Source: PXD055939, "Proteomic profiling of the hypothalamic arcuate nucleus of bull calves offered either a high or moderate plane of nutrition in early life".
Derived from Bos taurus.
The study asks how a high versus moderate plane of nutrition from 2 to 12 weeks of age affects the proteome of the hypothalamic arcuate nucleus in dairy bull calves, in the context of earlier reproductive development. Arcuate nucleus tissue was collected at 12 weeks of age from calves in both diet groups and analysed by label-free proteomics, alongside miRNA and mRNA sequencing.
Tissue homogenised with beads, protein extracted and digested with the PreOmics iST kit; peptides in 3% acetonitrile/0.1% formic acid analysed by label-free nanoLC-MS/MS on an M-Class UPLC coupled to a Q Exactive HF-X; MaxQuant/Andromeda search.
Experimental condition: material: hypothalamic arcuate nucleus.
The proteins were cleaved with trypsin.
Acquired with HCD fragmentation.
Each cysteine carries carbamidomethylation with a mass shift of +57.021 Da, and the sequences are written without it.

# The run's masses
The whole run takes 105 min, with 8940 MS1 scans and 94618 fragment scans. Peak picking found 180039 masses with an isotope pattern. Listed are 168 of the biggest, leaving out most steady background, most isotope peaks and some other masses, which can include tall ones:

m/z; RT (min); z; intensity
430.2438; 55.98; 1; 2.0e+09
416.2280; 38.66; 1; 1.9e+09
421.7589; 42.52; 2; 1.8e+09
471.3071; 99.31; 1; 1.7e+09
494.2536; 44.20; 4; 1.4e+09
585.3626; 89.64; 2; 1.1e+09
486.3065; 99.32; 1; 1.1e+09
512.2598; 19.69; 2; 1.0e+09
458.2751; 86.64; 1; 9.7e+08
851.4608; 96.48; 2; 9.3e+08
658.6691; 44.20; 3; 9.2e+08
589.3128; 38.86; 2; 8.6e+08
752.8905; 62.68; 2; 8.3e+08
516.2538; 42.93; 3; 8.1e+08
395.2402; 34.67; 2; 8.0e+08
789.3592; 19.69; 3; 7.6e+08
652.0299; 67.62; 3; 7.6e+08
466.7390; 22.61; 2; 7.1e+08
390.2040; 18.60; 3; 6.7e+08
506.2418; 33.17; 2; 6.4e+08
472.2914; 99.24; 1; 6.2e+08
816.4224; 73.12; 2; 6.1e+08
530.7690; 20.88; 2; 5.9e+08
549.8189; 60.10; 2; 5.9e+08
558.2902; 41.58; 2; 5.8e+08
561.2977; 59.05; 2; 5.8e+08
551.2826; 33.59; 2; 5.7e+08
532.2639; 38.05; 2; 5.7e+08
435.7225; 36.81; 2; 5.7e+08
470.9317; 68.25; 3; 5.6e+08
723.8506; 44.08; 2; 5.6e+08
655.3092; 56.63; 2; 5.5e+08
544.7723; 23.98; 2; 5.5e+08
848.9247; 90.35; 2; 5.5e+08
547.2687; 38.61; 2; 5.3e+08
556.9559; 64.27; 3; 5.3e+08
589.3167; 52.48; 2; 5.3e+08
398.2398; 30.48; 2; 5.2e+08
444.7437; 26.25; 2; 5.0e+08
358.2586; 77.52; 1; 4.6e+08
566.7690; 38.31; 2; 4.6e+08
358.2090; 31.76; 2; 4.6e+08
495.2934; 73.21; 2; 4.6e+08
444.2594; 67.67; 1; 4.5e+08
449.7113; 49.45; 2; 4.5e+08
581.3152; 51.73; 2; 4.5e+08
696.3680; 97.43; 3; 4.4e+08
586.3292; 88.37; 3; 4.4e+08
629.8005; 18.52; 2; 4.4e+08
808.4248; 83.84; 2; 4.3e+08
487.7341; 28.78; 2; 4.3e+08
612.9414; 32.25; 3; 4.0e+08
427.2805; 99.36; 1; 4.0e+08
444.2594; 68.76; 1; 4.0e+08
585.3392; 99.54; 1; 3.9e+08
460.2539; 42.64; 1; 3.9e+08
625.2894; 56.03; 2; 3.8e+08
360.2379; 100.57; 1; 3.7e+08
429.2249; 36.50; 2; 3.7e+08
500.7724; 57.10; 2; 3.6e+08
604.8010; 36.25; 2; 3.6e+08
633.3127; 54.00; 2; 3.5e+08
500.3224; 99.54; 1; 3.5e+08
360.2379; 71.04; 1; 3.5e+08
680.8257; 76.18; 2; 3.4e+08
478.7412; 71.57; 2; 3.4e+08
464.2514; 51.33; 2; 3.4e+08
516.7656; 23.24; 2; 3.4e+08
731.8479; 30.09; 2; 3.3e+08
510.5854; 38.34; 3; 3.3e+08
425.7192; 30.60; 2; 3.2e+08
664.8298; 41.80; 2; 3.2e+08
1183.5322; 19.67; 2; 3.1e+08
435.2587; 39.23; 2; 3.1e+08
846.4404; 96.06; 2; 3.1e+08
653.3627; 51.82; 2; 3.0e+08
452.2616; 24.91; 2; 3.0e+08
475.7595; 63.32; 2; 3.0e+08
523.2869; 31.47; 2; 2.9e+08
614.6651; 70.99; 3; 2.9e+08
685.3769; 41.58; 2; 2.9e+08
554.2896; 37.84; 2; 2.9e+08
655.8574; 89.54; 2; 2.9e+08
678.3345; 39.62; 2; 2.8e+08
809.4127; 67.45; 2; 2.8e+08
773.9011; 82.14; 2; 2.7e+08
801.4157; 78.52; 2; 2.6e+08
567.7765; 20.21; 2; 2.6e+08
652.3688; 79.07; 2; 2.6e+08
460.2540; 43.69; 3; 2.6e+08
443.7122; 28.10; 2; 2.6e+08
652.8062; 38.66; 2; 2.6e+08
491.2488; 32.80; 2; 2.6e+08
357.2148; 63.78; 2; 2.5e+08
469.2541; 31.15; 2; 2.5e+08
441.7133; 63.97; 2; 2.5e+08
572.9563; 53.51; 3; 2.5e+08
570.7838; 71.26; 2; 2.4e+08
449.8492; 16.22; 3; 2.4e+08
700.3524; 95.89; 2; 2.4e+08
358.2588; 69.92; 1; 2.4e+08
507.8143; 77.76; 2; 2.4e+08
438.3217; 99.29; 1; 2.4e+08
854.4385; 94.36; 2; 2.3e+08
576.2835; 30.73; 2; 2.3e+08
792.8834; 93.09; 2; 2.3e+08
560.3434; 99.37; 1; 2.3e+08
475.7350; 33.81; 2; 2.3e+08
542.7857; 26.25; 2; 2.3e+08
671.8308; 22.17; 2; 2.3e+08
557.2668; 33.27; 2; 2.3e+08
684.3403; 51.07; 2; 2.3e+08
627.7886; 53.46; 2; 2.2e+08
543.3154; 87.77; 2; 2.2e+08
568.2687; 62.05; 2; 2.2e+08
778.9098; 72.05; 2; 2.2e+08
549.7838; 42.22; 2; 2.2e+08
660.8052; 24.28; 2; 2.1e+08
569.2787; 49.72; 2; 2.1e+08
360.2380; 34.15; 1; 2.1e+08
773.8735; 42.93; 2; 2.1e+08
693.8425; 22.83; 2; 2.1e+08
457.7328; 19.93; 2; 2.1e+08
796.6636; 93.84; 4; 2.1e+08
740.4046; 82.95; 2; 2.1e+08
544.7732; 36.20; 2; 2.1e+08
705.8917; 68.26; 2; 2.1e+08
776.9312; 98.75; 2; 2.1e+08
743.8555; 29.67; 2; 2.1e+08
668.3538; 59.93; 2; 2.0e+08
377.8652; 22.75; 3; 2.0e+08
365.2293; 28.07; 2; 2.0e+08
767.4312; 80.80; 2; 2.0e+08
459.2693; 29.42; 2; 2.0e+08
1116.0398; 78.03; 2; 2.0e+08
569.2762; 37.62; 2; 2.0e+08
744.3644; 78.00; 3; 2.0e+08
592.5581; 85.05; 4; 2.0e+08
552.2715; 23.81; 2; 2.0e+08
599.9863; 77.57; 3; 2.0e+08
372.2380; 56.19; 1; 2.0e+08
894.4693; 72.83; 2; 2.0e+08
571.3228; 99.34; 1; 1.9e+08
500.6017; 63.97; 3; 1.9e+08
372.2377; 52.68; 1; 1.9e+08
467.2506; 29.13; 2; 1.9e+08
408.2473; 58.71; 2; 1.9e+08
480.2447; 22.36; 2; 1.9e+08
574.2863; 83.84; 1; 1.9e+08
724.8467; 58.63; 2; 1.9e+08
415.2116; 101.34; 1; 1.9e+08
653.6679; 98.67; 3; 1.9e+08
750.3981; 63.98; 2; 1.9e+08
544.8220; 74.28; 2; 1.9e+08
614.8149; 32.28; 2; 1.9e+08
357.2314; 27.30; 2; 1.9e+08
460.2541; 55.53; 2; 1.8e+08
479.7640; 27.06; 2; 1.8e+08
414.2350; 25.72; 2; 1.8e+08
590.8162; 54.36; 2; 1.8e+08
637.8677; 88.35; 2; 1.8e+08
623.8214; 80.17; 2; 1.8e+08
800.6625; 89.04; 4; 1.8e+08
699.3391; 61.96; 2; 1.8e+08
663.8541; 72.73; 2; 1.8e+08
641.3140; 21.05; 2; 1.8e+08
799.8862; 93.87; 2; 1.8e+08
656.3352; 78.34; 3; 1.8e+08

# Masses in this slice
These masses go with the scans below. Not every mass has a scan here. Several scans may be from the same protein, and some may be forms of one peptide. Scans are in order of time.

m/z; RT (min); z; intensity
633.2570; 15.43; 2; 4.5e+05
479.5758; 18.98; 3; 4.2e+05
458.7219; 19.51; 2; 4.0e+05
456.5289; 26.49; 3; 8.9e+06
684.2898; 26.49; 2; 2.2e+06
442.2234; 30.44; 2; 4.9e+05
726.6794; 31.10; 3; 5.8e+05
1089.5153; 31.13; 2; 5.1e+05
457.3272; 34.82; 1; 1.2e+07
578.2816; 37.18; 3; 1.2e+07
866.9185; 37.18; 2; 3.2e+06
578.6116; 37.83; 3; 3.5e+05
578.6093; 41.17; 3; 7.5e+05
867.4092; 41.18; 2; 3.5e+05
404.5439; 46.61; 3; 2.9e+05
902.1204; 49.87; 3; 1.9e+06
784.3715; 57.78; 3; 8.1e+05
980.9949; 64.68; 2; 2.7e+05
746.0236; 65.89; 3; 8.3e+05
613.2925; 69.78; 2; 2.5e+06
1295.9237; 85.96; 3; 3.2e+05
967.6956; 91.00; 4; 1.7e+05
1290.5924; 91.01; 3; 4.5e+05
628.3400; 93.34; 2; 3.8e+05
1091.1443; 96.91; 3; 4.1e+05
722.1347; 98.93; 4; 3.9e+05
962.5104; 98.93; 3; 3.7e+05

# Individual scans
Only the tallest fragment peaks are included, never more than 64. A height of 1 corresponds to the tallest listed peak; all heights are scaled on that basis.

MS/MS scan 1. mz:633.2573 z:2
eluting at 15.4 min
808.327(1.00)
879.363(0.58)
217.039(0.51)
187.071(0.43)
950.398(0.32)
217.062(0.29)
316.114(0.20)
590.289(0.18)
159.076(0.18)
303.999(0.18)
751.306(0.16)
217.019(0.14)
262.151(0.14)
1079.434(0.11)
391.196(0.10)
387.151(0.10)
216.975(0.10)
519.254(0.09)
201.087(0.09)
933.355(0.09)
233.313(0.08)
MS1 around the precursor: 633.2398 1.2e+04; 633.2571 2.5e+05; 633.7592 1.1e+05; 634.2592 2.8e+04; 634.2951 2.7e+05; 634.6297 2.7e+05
Likeliest peptide: GEEAAGCAQ(deam)ESR - tentative
Protein: CaM kinase-like vesicle-associated protein (CAMKV, A0AAA9S4P9), if the peptide is right
Peaks accounted for:
a2	159.08
b2	187.07
int EA	201.09
y2	262.15
b3	316.11
b4	387.15
y3	391.20
y6	751.31
y7	808.33
y8	879.36
y9	950.40
y10	1079.43

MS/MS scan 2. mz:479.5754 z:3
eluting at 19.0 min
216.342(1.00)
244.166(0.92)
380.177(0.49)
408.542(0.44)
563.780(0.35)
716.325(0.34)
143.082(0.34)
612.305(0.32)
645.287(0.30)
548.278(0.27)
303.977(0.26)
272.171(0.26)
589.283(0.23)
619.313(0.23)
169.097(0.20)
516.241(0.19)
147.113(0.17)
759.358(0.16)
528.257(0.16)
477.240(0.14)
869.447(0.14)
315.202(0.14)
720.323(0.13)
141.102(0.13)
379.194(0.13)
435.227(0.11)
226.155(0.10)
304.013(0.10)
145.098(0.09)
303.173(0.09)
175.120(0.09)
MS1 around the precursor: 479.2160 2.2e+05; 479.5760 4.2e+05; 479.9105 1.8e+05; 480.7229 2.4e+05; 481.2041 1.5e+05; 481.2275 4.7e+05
Likeliest peptide: AAAPAGEPDRADAPK - confident
Protein: Voltage-dependent N-type calcium channel subunit alpha (CACNA1B, A0A3Q1MRE0)
Peaks accounted for:
b2	143.08
y1	147.11
y2-18	226.16
y2	244.17
y3	315.20
y12^3	408.54
y8^2	435.23
y10^2	528.26
y11^2	563.78
y12^2	612.31
y8	869.45

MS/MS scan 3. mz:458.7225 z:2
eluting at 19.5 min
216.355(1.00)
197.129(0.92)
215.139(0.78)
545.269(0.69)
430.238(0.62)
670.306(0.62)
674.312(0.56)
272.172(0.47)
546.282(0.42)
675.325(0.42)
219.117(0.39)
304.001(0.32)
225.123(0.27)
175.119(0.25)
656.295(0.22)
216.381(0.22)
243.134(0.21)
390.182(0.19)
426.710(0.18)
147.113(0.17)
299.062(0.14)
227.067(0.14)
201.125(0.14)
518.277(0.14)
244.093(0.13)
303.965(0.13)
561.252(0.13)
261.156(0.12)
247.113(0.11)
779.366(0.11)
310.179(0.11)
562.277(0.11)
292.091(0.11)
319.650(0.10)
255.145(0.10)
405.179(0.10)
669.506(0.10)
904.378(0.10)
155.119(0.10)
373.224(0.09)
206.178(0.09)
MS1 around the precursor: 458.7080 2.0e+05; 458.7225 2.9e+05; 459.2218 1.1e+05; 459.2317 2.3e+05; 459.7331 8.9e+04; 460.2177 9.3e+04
Likeliest peptide: ELEDGTPR - confident
Protein: Somatotropin (GH1, P01246)
Peaks accounted for:
y1	175.12
a2	215.14
b2-18	225.12
b2	243.13
y2-17	255.15
y2	272.17
y3	373.22
y4	430.24
y5	545.27
y6-18	656.30
y6	674.31

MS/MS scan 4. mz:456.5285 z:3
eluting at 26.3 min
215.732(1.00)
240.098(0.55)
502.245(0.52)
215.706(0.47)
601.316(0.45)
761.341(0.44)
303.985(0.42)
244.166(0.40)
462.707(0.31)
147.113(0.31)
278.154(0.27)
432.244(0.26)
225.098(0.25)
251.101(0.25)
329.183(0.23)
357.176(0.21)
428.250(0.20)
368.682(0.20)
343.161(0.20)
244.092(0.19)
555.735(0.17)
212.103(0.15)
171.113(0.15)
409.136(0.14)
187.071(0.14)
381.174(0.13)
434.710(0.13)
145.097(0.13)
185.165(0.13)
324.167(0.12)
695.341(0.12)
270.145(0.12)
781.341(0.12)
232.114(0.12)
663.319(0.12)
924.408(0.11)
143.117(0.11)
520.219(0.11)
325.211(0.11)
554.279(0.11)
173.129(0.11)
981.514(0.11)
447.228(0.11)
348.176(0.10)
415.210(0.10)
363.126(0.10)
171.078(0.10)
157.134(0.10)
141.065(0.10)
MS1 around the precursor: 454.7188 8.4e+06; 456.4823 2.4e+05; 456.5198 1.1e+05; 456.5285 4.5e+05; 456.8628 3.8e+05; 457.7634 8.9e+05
Likeliest peptide: EQADYCVSHMK - confident
Protein: Spectrin alpha chain, non-erythrocytic 1 (SPTAN1, E1BFB0)
Peaks accounted for:
y1	147.11
b2-18	240.10
y2	278.15
int VSH	324.17
y6^2	381.17
y3	415.21
y7^2	462.71
y4	502.25
y8^2	520.22
y9^2	555.74
y5	601.32
y6	761.34
y7	924.41

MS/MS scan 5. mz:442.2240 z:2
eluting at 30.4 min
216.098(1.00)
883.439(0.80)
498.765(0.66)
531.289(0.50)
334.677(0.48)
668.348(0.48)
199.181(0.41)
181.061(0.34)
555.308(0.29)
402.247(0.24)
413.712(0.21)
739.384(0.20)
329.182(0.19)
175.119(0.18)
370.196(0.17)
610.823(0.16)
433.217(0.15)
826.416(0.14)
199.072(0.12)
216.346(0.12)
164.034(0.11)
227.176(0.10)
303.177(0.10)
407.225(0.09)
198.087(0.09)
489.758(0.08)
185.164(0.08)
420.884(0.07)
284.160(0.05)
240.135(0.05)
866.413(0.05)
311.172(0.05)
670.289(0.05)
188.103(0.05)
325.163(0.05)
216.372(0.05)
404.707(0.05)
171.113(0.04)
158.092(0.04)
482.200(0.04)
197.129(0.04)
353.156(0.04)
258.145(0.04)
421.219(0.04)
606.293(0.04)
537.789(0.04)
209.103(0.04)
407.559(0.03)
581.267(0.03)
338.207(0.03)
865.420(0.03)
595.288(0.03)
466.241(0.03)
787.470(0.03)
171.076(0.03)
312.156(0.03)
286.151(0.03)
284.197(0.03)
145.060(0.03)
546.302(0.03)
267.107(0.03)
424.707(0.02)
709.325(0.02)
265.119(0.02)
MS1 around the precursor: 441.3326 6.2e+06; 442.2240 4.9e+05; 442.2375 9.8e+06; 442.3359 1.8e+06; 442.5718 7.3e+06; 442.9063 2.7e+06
Likeliest peptide: GSAHEVQR - confident
Protein: Spectrin alpha chain, non-erythrocytic 1 (SPTAN1, E1BFB0)
Peaks accounted for:
b2	145.06
y1-17	158.09
y1	175.12
a3	188.10
b3-18	198.09
int AH	209.10
b3	216.10
int HE	267.11
y2-17	286.15
y2	303.18
a4	325.16
y5^2	334.68
b4	353.16
y6^2	370.20
y3	402.25
y7-18^2	404.71
y7^2	413.71
p-18^2	433.22
b5	482.20
y4	531.29
b6	581.27
y5	668.35
b7	709.33
y6	739.38
y7	826.42
p	883.44

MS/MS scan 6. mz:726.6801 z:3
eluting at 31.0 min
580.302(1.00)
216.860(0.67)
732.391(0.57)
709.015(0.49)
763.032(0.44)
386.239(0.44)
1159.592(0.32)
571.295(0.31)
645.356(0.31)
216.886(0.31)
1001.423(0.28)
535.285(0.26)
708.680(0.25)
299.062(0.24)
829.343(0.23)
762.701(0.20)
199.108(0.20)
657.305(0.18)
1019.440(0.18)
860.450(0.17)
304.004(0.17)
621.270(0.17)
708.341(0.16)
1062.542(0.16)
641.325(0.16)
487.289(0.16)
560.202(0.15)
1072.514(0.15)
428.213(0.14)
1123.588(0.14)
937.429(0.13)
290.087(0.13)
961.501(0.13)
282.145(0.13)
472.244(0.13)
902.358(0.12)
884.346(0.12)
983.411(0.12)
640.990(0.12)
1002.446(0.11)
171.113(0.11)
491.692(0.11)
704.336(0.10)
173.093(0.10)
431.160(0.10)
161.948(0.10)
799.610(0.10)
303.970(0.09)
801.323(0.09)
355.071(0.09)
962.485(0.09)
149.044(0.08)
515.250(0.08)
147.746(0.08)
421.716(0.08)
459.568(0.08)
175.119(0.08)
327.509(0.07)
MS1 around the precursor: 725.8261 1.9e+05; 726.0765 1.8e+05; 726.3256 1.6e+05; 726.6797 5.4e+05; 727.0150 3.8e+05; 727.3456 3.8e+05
Likeliest peptide: ATPGM(ox)EESTVPTTQSSATPAAK - fairly confident
Protein: CaM kinase-like vesicle-associated protein (CAMKV, A0AAA9S4P9)
Peaks accounted for:
b2	173.09
y4	386.24
y9-18^2	421.72
int PTTQ	428.21
int PGM(ox)E	431.16
y10-18^2	472.24
y5	487.29
int PTTQS	515.25
int PGM(ox)EE	560.20
y12-18^2	571.30
y12^2	580.30
y7	645.36
y8	732.39
b8-18	801.32
y9	860.45
b9-18	902.36
y10	961.50
b10-18	1001.42
b10	1019.44
y11	1062.54
y12	1159.59

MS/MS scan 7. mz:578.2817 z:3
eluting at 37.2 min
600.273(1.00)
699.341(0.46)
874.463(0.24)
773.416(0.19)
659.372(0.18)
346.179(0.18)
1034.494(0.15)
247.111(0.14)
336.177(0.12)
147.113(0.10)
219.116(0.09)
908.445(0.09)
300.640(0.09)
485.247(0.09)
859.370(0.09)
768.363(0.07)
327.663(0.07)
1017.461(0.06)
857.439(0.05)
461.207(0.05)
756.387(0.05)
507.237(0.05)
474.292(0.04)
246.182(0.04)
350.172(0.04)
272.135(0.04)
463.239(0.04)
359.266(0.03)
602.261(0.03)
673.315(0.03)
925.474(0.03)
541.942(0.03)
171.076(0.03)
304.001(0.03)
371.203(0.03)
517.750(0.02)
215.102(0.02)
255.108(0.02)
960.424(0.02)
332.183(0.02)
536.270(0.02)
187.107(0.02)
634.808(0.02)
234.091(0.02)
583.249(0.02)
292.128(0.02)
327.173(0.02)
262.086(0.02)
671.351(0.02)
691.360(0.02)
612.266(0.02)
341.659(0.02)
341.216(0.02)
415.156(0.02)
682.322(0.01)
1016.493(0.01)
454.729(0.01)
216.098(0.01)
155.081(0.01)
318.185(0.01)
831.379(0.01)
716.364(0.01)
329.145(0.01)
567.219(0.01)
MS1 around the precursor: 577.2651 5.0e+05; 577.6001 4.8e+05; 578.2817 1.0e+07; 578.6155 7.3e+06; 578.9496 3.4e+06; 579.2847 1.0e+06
Likeliest peptide: DRVNDVCTNGQDLVK - confident
Protein: Spectrin alpha chain, non-erythrocytic 1 (SPTAN1, E1BFB0)
Peaks accounted for:
y1	147.11
int DV-28	187.11
int DV	215.10
int TN	216.10
int CT-28	234.09
y2	246.18
b2-17	255.11
int CT	262.09
b2	272.14
b5-17^2	292.13
b5^2	300.64
int VND	329.15
b6-17^2	341.66
b6^2	350.17
y3	359.27
b3	371.20
int NGQD	415.16
y4	474.29
b4	485.25
y9^2	517.75
b5-17	583.25
b5	600.27
y6	659.37
a6	671.35
b6-17	682.32
b6	699.34
y7-17	756.39
y7	773.42
a7	831.38
y8-17	857.44
b7	859.37
y8	874.46
b8	960.42
y9-17	1017.46
y9	1034.49

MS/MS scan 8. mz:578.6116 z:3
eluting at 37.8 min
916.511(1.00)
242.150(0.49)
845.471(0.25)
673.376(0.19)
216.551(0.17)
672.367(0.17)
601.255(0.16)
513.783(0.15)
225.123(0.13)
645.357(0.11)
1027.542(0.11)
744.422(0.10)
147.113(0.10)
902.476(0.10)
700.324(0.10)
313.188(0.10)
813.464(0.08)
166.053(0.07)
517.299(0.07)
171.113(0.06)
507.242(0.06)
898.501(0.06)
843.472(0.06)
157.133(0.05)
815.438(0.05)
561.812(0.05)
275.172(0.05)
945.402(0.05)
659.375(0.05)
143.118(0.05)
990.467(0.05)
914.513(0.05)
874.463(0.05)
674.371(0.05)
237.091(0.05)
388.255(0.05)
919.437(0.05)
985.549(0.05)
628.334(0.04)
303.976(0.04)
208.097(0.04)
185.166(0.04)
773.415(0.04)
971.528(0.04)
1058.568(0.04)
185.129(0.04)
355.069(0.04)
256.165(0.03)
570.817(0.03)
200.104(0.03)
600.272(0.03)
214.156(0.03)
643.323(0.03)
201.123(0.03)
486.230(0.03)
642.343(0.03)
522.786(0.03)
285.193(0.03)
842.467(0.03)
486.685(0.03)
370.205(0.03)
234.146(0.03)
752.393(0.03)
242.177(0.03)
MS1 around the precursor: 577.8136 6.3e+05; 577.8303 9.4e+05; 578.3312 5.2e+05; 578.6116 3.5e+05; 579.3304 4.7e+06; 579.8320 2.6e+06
Compared with scan 7, this peptide measures about 0.99 Da heavier. Recurring here: that scan's y1, y6, y7 and y8. Shifted by that mass: scan 7's b4 to 486.23, b5 to 601.26, b6 to 700.32.
Likeliest peptide: DRVN(deam)DVCTNGQDLVK - fairly confident
Protein: Spectrin alpha chain, non-erythrocytic 1 (SPTAN1, E1BFB0)
Peaks accounted for:
y1	147.11
b4	486.23
b5	601.26
y6-17	642.34
y6	659.38
b6	700.32
y7	773.42
y8	874.46

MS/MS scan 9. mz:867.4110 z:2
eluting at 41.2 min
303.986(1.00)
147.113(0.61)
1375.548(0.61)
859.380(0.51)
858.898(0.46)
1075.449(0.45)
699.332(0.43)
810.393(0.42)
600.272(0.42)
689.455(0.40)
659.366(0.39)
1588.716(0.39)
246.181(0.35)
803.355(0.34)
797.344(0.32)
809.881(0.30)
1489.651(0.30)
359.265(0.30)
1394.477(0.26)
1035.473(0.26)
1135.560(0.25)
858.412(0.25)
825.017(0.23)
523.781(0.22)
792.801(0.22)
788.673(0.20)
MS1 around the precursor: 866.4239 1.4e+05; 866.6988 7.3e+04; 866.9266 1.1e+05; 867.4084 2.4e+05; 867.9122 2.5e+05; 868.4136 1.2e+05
Compared with scan 7, this peptide measures about 0.98 Da heavier. Recurring here: scan 7's b5, b6, b7, y1, y2, y3 and y6. Shifted by that mass: that scan's y9 to 1035.47.
Likeliest peptide: DRVNDVCTN(deam)GQDLVK - confident
Protein: Spectrin alpha chain, non-erythrocytic 1 (SPTAN1, E1BFB0)
Peaks accounted for:
y1	147.11
y2	246.18
y3	359.27
b5	600.27
y6	659.37
b6	699.33
p-17^2	858.90
b7	859.38
y9	1035.47
b9	1075.45
b12	1375.55

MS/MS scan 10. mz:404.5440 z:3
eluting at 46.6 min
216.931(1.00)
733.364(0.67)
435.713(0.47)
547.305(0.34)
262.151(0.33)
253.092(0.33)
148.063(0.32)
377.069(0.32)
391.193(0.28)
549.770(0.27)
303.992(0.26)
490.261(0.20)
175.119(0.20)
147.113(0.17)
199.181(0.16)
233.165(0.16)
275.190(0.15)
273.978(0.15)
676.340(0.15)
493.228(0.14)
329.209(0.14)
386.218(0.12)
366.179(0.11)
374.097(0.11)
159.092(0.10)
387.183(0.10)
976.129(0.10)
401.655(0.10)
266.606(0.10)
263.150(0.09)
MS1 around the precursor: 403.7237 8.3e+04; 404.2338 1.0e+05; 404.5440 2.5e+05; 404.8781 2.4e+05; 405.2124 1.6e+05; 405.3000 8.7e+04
Likeliest peptide: LLDHGWVESR - confident
Protein: GH3 domain containing (GHDC, F1MRP0)
Peaks accounted for:
imm. W	159.09
y1	175.12
a2	199.18
int DH	253.09
y2	262.15
int LDH	366.18
y3	391.19
y7^2	435.71
y4	490.26
y8^2	493.23
y9^2	549.77
y5	676.34
y6	733.36

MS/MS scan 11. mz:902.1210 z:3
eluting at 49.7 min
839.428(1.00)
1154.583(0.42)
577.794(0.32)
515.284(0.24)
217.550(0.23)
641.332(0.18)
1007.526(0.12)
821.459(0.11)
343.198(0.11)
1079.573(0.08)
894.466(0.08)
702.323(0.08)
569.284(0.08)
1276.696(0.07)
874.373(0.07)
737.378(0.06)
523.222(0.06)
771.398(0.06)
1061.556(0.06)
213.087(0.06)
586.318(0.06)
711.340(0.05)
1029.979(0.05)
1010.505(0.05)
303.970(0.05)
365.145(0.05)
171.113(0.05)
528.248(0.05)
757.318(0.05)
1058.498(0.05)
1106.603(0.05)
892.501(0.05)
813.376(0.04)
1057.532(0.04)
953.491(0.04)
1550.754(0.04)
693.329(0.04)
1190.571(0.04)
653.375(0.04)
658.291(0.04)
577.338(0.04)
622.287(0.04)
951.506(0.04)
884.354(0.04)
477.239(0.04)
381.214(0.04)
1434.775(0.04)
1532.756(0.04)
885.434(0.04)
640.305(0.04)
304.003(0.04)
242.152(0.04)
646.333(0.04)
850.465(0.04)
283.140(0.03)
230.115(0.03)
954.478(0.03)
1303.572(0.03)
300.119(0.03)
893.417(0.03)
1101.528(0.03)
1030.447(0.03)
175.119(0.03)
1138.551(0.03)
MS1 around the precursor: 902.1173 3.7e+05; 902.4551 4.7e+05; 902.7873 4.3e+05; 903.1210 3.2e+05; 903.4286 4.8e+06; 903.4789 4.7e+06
Likeliest peptide: AVATPEPALTQPDSTAPGGATGQAPPSSK - fairly confident
Protein: CaM kinase-like vesicle-associated protein (CAMKV, A0AAA9S4P9)
Peaks accounted for:
b2	171.11
int GAT	230.12
b3	242.15
int APGG	283.14
int PDS	300.12
b4	343.20
y5	515.28
b6	569.28
y13^2	577.79
y6	586.32
b8	737.38
y8	771.40
y18^2	813.38
b9	850.47
b10	951.51
y12	1057.53
b11-18	1061.56
b11	1079.57
y13	1154.58
b16-18	1532.76
b16	1550.75

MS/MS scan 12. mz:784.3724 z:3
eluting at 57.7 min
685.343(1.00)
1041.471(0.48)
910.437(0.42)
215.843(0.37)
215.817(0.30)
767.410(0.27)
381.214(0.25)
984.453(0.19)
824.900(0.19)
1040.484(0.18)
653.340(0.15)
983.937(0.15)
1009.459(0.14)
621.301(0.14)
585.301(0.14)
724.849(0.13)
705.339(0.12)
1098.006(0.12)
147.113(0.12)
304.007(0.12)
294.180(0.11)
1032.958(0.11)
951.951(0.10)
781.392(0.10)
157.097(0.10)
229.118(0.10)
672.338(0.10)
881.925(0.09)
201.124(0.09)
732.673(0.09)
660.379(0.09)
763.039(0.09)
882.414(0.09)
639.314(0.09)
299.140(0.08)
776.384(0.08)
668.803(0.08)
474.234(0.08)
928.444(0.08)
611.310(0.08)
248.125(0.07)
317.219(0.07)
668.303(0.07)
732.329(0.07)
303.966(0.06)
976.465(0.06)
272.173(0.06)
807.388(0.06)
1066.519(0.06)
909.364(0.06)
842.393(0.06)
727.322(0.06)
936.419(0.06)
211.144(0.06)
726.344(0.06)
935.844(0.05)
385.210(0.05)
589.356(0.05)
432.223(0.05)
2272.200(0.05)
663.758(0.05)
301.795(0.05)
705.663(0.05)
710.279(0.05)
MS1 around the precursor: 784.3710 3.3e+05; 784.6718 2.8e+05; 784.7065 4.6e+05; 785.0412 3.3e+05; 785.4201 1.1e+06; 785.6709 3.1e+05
Likeliest peptide: GVIDM(ox)GNSLIDRGACAGSEDAVK - confident
Protein: Spectrin alpha chain, non-erythrocytic 1 (SPTAN1, E1BFB0)
Peaks accounted for:
y1	147.11
b2	157.10
y3	317.22
b4	385.21
b7-64	639.31
y13^2	668.30
y13^2 iso1	668.80
y7	705.34
y14^2	724.85
b8-64	726.34
p-64^3	763.04
y8	776.38
y15^2	781.39
y16^2	824.90
y17^2	881.93
y18^2	910.44
y9	936.42
y19-64^2	951.95
y19^2	983.94
y20-17^2	1032.96
y20^2	1041.47
y21^2	1098.01

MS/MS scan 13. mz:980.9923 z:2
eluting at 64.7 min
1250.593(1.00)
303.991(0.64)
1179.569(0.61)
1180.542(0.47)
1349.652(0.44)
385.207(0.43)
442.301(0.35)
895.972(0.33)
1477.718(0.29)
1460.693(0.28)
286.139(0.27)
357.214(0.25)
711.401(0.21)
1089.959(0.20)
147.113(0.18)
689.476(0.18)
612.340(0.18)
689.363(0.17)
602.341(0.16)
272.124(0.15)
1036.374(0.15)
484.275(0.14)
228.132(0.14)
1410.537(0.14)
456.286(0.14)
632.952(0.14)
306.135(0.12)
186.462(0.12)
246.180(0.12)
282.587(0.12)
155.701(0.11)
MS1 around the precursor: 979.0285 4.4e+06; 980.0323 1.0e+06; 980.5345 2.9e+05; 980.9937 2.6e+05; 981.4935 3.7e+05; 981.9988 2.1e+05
Likeliest peptide: LGDVVQVAGDYNQCPVVK - confident
Protein: GH3 domain containing (GHDC, F1MRP0)
Peaks accounted for:
y1	147.11
int VQ	228.13
y2	246.18
int GDV	272.12
b3	286.14
a4	357.21
b4	385.21
y4	442.30
b5	484.28
y5	602.34
b6	612.34
b7	711.40
y10	1179.57
y11	1250.59
y12	1349.65
y13-17	1460.69
y13	1477.72

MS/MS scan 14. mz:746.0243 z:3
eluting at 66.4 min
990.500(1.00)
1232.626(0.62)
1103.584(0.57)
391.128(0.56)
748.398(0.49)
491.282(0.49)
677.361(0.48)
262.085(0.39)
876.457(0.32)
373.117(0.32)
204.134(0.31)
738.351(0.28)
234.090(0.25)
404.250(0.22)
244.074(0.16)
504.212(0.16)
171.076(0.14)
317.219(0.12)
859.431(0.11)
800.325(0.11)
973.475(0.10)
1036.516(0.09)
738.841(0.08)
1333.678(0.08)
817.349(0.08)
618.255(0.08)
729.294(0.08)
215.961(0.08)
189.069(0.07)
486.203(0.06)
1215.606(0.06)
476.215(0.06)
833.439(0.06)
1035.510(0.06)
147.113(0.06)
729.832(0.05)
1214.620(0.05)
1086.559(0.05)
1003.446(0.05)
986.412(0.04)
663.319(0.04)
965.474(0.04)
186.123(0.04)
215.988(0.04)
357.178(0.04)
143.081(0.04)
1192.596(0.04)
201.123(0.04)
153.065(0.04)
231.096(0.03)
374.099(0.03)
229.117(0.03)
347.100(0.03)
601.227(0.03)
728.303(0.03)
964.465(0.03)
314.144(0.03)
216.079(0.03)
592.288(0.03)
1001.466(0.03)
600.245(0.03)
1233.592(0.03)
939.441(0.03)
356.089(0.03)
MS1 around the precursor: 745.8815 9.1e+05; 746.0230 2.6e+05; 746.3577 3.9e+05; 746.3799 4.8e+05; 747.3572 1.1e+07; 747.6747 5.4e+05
Likeliest peptide: EDLQEKCTELNQAWSSLGK - confident
Protein: Spectrin alpha chain, non-erythrocytic 1 (SPTAN1, E1BFB0)
Peaks accounted for:
y1	147.11
y2-18	186.12
int SL	201.12
y2	204.13
int DL	229.12
int TE	231.10
int CT-28	234.09
int CT-18	244.07
int CT	262.09
int NQA	314.14
y3	317.22
int DLQ	357.18
int CTE-18	373.12
int CTE	391.13
y4	404.25
y5	491.28
int CTEL	504.21
y6	677.36
y13-18^2	738.35
y13-17^2	738.84
y7	748.40
y8-17	859.43
y8	876.46
y9-17	973.48
y9	990.50
y10-17	1086.56
y10	1103.58
y11-18	1214.62
y11-17	1215.61
y11	1232.63
y12	1333.68

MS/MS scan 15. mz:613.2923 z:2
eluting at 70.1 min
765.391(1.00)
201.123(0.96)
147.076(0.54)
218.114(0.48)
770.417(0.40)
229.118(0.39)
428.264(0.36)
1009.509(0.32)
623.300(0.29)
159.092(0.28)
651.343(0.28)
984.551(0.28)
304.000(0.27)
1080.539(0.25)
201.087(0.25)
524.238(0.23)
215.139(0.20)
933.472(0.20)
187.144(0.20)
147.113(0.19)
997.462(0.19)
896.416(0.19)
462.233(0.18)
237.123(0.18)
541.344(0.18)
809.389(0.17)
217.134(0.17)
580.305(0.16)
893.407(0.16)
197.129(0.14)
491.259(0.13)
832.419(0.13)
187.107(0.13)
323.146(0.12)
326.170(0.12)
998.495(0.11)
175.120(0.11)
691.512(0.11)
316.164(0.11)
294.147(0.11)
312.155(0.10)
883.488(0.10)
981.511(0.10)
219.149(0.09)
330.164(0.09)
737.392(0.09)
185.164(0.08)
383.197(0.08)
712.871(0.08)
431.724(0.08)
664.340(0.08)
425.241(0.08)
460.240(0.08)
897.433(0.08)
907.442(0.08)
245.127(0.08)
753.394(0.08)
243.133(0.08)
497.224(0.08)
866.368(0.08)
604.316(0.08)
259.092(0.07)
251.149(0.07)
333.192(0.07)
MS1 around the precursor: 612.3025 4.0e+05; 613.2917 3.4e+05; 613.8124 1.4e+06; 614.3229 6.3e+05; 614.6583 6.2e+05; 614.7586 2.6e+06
Likeliest peptide: DLTSWVTEM(ox)K - confident
Protein: Spectrin alpha chain, non-erythrocytic 1 (SPTAN1, E1BFB0)
Peaks accounted for:
y1	147.11
imm. W	159.09
a2	201.12
b2	229.12
y2	294.15
y5^2	312.16
b3	330.16
y4-64	460.24
y4	524.24
y5	623.30
y6	809.39
y7-64	832.42
y7	896.42
y8	997.46
Probably mixed in: DITIHANPFAQ, 2+, precursor 613.81. Ions: y1 147.08, y2 218.11, y4 462.23, b5 580.31, b6 651.34, b7 765.39, b9 1009.51, b10 1080.54

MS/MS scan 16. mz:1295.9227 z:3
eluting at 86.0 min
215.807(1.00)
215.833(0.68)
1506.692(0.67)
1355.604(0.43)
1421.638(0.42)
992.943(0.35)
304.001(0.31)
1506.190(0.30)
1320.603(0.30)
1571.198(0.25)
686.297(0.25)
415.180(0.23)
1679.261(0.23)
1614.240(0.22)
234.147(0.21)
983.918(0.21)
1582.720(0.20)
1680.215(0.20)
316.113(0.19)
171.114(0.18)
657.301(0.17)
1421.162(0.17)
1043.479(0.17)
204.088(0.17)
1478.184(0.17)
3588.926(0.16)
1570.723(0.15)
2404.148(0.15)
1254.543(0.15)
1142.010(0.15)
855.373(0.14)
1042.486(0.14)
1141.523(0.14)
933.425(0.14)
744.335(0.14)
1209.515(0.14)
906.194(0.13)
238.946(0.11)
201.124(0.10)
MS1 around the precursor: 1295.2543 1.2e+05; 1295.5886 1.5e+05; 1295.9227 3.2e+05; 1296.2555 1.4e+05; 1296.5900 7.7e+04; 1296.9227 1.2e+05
Likeliest peptide: VAEDLESEGLMAEEVQAVQQQEVYGAM(ox)PRDESDSK via the M+2 peak - tentative; alternatively VAEDLESEGLMAEEVQAVQ(deam)QQEVYGAM(ox)PRDESDSK via the M+1 peak - doubtful; alternatively VAEDLESEGLMAEEVQAVQQQ(deam)EVYGAM(ox)PRDESDSK via the M+1 peak - doubtful; alternatively VAEDLESEGLMAEEVQAVQQ(deam)QEVYGAM(ox)PRDESDSK via the M+1 peak - doubtful
Protein: Spectrin alpha chain, non-erythrocytic 1 (SPTAN1, E1BFB0)
Peaks accounted for, assuming the first:
b2	171.11
y2	234.15
int AED	316.11
b4	415.18
b6	657.30
y12^2	686.30
b7	744.34
b8-18	855.37
y8	933.43
y17-17^2	983.92
b10	1043.48
y20^2	1141.52
y24^2	1355.60
y25^2	1421.16
y27^2	1506.19
y27^2 iso1	1506.69
y28^2	1570.72
y29^2	1614.24

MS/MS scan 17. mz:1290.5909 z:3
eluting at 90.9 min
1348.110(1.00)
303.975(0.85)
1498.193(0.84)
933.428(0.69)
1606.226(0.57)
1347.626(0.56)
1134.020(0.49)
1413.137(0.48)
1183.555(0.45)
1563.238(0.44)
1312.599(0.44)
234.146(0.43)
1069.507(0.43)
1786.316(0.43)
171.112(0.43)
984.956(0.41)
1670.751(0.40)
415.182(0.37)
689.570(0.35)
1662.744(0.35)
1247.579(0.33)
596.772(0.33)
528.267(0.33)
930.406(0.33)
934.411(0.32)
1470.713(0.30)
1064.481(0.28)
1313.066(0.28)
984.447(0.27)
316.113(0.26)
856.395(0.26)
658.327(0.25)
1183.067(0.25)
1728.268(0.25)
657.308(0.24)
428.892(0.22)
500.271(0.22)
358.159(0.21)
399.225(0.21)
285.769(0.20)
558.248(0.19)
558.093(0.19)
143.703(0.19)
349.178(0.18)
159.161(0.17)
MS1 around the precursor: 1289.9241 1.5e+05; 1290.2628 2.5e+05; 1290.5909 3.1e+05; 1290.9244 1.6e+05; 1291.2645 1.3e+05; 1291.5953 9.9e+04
Likeliest peptide: VAEDLESEGLMAEEVQAVQQQEVYGAMPRDESDSK via the M+2 peak - confident
Protein: Spectrin alpha chain, non-erythrocytic 1 (SPTAN1, E1BFB0)
Peaks accounted for:
b2	171.11
y2	234.15
int AED	316.11
y3	349.18
int EDL	358.16
b4	415.18
a5	500.27
b5	528.27
y11^2	596.77
b6	657.31
y15^2	856.40
b9	930.41
y8	933.43
y17^2	984.45
y17^2 iso1	984.96
y9	1064.48
y19^2	1069.51
y21^2	1183.07
y22^2	1247.58
y24^2	1347.63
y25^2	1413.14
y27^2	1498.19
y29^2	1606.23
y30^2	1670.75

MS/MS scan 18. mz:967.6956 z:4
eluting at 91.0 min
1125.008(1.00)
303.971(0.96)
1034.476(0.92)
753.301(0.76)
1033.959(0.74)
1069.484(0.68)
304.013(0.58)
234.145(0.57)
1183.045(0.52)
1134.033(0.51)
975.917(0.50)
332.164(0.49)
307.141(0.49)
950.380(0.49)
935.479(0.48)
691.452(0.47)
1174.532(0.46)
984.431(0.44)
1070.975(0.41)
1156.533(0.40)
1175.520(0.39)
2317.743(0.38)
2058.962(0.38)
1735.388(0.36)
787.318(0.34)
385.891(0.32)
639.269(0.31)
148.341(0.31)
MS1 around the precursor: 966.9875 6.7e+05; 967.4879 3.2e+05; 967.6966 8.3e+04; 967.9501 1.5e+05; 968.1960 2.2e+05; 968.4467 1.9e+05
Likeliest peptide: VAEDLESEGLMAEEVQAVQQQEVYGAMPRDESDSK - tentative
Protein: Spectrin alpha chain, non-erythrocytic 1 (SPTAN1, E1BFB0), if the peptide is right
Peaks accounted for:
y2	234.15
y17-17^2	975.92
y17^2	984.43
y18^2	1033.96
y19^2	1069.48
y20-17^2	1125.01
b11-18	1156.53
b11	1174.53
y21^2	1183.05

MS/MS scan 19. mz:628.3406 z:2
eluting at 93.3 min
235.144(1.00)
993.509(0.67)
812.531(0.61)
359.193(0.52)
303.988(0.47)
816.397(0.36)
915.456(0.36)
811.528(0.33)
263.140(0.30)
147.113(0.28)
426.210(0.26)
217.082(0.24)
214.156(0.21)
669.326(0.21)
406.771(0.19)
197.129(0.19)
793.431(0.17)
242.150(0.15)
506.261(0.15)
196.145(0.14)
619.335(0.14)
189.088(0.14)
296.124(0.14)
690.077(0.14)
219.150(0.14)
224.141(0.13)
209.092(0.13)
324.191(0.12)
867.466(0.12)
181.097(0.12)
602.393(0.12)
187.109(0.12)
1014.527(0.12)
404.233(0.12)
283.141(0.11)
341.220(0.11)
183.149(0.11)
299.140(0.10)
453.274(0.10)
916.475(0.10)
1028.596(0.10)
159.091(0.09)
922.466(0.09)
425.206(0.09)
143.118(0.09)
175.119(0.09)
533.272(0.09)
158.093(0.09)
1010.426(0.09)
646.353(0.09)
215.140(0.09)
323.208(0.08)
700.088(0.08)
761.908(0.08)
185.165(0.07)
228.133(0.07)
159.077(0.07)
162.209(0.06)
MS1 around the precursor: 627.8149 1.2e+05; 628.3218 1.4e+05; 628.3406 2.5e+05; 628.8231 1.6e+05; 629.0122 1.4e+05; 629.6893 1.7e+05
Likeliest peptide: QLVVFYFPDK - confident
Protein: Transmembrane protein 41A (TMEM41A, Q08D99)
Peaks accounted for:
y1	147.11
a2	214.16
b2-18	224.14
b2	242.15
b3-18	323.21
b3-17	324.19
b3	341.22
y3	359.19
y4	506.26
p-18^2	619.34
y5	669.33
y6	816.40
y7	915.46
y8	1014.53

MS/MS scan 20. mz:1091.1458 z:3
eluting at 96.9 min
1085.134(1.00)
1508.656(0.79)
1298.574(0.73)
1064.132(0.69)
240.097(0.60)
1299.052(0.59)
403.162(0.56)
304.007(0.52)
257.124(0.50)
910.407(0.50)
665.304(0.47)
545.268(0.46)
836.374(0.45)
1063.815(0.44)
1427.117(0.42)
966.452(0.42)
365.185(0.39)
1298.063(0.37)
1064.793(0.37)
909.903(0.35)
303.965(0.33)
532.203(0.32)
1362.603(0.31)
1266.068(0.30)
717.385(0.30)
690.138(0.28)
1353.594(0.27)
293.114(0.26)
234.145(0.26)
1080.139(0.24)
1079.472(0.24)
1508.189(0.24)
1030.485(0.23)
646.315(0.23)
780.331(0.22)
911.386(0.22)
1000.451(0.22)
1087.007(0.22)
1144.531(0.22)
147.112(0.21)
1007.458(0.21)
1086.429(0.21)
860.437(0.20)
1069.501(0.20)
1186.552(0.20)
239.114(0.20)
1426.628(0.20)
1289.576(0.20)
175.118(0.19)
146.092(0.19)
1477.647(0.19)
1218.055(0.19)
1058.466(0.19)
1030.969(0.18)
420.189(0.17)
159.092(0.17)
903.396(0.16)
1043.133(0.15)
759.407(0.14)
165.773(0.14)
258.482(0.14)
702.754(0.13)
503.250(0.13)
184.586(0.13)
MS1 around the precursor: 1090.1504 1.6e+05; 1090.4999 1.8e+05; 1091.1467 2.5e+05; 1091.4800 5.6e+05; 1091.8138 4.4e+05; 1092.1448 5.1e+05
Likeliest peptide: QQYEQCM(ox)DLQLFYRDTEQVDNWMSK - confident
Protein: Spectrin alpha chain, non-erythrocytic 1 (SPTAN1, E1BFB0)
Peaks accounted for:
y1	147.11
imm. W	159.09
y2	234.15
b2-18	239.11
b2-17	240.10
b2	257.12
int YE	293.11
y3	365.19
b3-17	403.16
b3	420.19
b4-17	532.20
y5	665.30
y6	780.33
y13^2	836.37
y14^2	909.90
y14^2 iso1	910.41
y15^2	966.45
y8	1007.46
y16^2	1030.49
p-18^3	1085.13
y17^2	1087.01
y18^2	1144.53
y19^2	1218.06
y20-64^2	1266.07
y20^2	1298.06
y20^2 iso1	1298.57
y21-17^2	1353.59
y22^2	1426.63
y12	1508.66

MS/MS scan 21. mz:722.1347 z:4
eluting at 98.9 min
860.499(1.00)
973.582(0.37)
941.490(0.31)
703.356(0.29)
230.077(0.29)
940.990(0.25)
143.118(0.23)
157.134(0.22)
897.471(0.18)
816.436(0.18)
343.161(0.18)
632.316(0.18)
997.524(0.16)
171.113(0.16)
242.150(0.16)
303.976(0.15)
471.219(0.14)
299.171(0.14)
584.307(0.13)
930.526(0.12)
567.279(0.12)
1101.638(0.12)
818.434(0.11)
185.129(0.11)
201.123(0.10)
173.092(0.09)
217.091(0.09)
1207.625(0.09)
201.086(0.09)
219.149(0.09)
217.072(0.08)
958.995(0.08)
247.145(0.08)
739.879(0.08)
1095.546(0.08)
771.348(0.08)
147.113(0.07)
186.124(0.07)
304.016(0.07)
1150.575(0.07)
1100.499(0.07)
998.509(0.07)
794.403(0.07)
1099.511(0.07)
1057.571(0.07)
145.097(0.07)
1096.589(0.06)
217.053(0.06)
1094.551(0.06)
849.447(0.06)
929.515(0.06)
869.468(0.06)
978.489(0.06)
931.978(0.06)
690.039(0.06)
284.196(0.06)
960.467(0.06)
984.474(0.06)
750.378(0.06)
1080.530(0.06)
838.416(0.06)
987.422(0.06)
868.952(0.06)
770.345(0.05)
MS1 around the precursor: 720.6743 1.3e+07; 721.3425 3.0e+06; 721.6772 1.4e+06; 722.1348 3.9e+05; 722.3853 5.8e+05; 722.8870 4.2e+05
Likeliest peptide: AINVQEEKIAALQSFADQLIAGGHYAK - fairly confident
Protein: Spectrin alpha chain, non-erythrocytic 1 (SPTAN1, E1BFB0)
Peaks accounted for:
y1	147.11
a2	157.13
b2	185.13
y2-17	201.12
b3	299.17
y6	632.32
y7	703.36
y15-18^2	794.40
y8	816.44
y9	929.52
y10	1057.57
b10	1096.59

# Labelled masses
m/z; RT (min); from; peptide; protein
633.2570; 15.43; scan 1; GEEAAGCAQ(deam)ESR (uncertain); CAMKV, if the peptide is right
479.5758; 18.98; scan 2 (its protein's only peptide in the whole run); AAAPAGEPDRADAPK; CACNA1B (rests on one peptide)
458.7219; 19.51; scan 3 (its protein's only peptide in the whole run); ELEDGTPR; GH1 (rests on one peptide)
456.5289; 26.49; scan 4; EQADYCVSHMK; SPTAN1
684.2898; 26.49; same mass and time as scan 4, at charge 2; EQADYCVSHMK; SPTAN1
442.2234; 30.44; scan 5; GSAHEVQR; SPTAN1
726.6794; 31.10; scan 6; ATPGM(ox)EESTVPTTQSSATPAAK; CAMKV
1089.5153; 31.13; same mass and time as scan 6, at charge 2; ATPGM(ox)EESTVPTTQSSATPAAK; CAMKV
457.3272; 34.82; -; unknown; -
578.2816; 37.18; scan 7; DRVNDVCTNGQDLVK; SPTAN1
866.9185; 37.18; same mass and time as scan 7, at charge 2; DRVNDVCTNGQDLVK; SPTAN1
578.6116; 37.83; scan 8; DRVN(deam)DVCTNGQDLVK; SPTAN1
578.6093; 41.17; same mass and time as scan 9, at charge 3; DRVNDVCTN(deam)GQDLVK; SPTAN1
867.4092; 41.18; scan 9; DRVNDVCTN(deam)GQDLVK; SPTAN1
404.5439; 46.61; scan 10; LLDHGWVESR; GHDC
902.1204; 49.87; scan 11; AVATPEPALTQPDSTAPGGATGQAPPSSK; CAMKV
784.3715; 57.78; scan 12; GVIDM(ox)GNSLIDRGACAGSEDAVK; SPTAN1
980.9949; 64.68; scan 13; LGDVVQVAGDYNQCPVVK; GHDC
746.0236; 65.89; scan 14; EDLQEKCTELNQAWSSLGK; SPTAN1
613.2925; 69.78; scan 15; DLTSWVTEM(ox)K; SPTAN1
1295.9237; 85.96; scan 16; VAEDLESEGLMAEEVQAVQQQEVYGAM(ox)PRDESDSK via the M+2 peak (uncertain); SPTAN1
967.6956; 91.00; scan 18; VAEDLESEGLMAEEVQAVQQQEVYGAMPRDESDSK (uncertain); SPTAN1, if the peptide is right
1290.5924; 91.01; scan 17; VAEDLESEGLMAEEVQAVQQQEVYGAMPRDESDSK via the M+2 peak; SPTAN1
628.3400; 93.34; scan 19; QLVVFYFPDK; TMEM41A
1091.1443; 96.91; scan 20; QQYEQCM(ox)DLQLFYRDTEQVDNWMSK; SPTAN1
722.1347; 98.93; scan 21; AINVQEEKIAALQSFADQLIAGGHYAK; SPTAN1
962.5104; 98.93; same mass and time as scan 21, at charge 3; AINVQEEKIAALQSFADQLIAGGHYAK; SPTAN1

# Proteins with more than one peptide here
- Scans 4, 5, 7, 8, 9, 12, 14, 15, 16, 17, 20 and 21: 9 peptides of Spectrin alpha chain, non-erythrocytic 1 (SPTAN1, E1BFB0). These scans cover residues 384-393, 473-497, 1165-1199, 1242-1249, 1320-1338, 1505-1531, 1625-1647, 1941-1955 and 2453-2463 of its 2489 residues. Scan 18 may belong here too.
- Scans 6 and 11: 2 peptides of CaM kinase-like vesicle-associated protein (CAMKV, A0AAA9S4P9). These scans cover residues 721-771 of its 788 residues. Scan 1 may belong here too.
- Scans 10 and 13: 2 peptides of GH3 domain containing (GHDC, F1MRP0). These scans cover residues 363-380 and 417-426 of its 534 residues.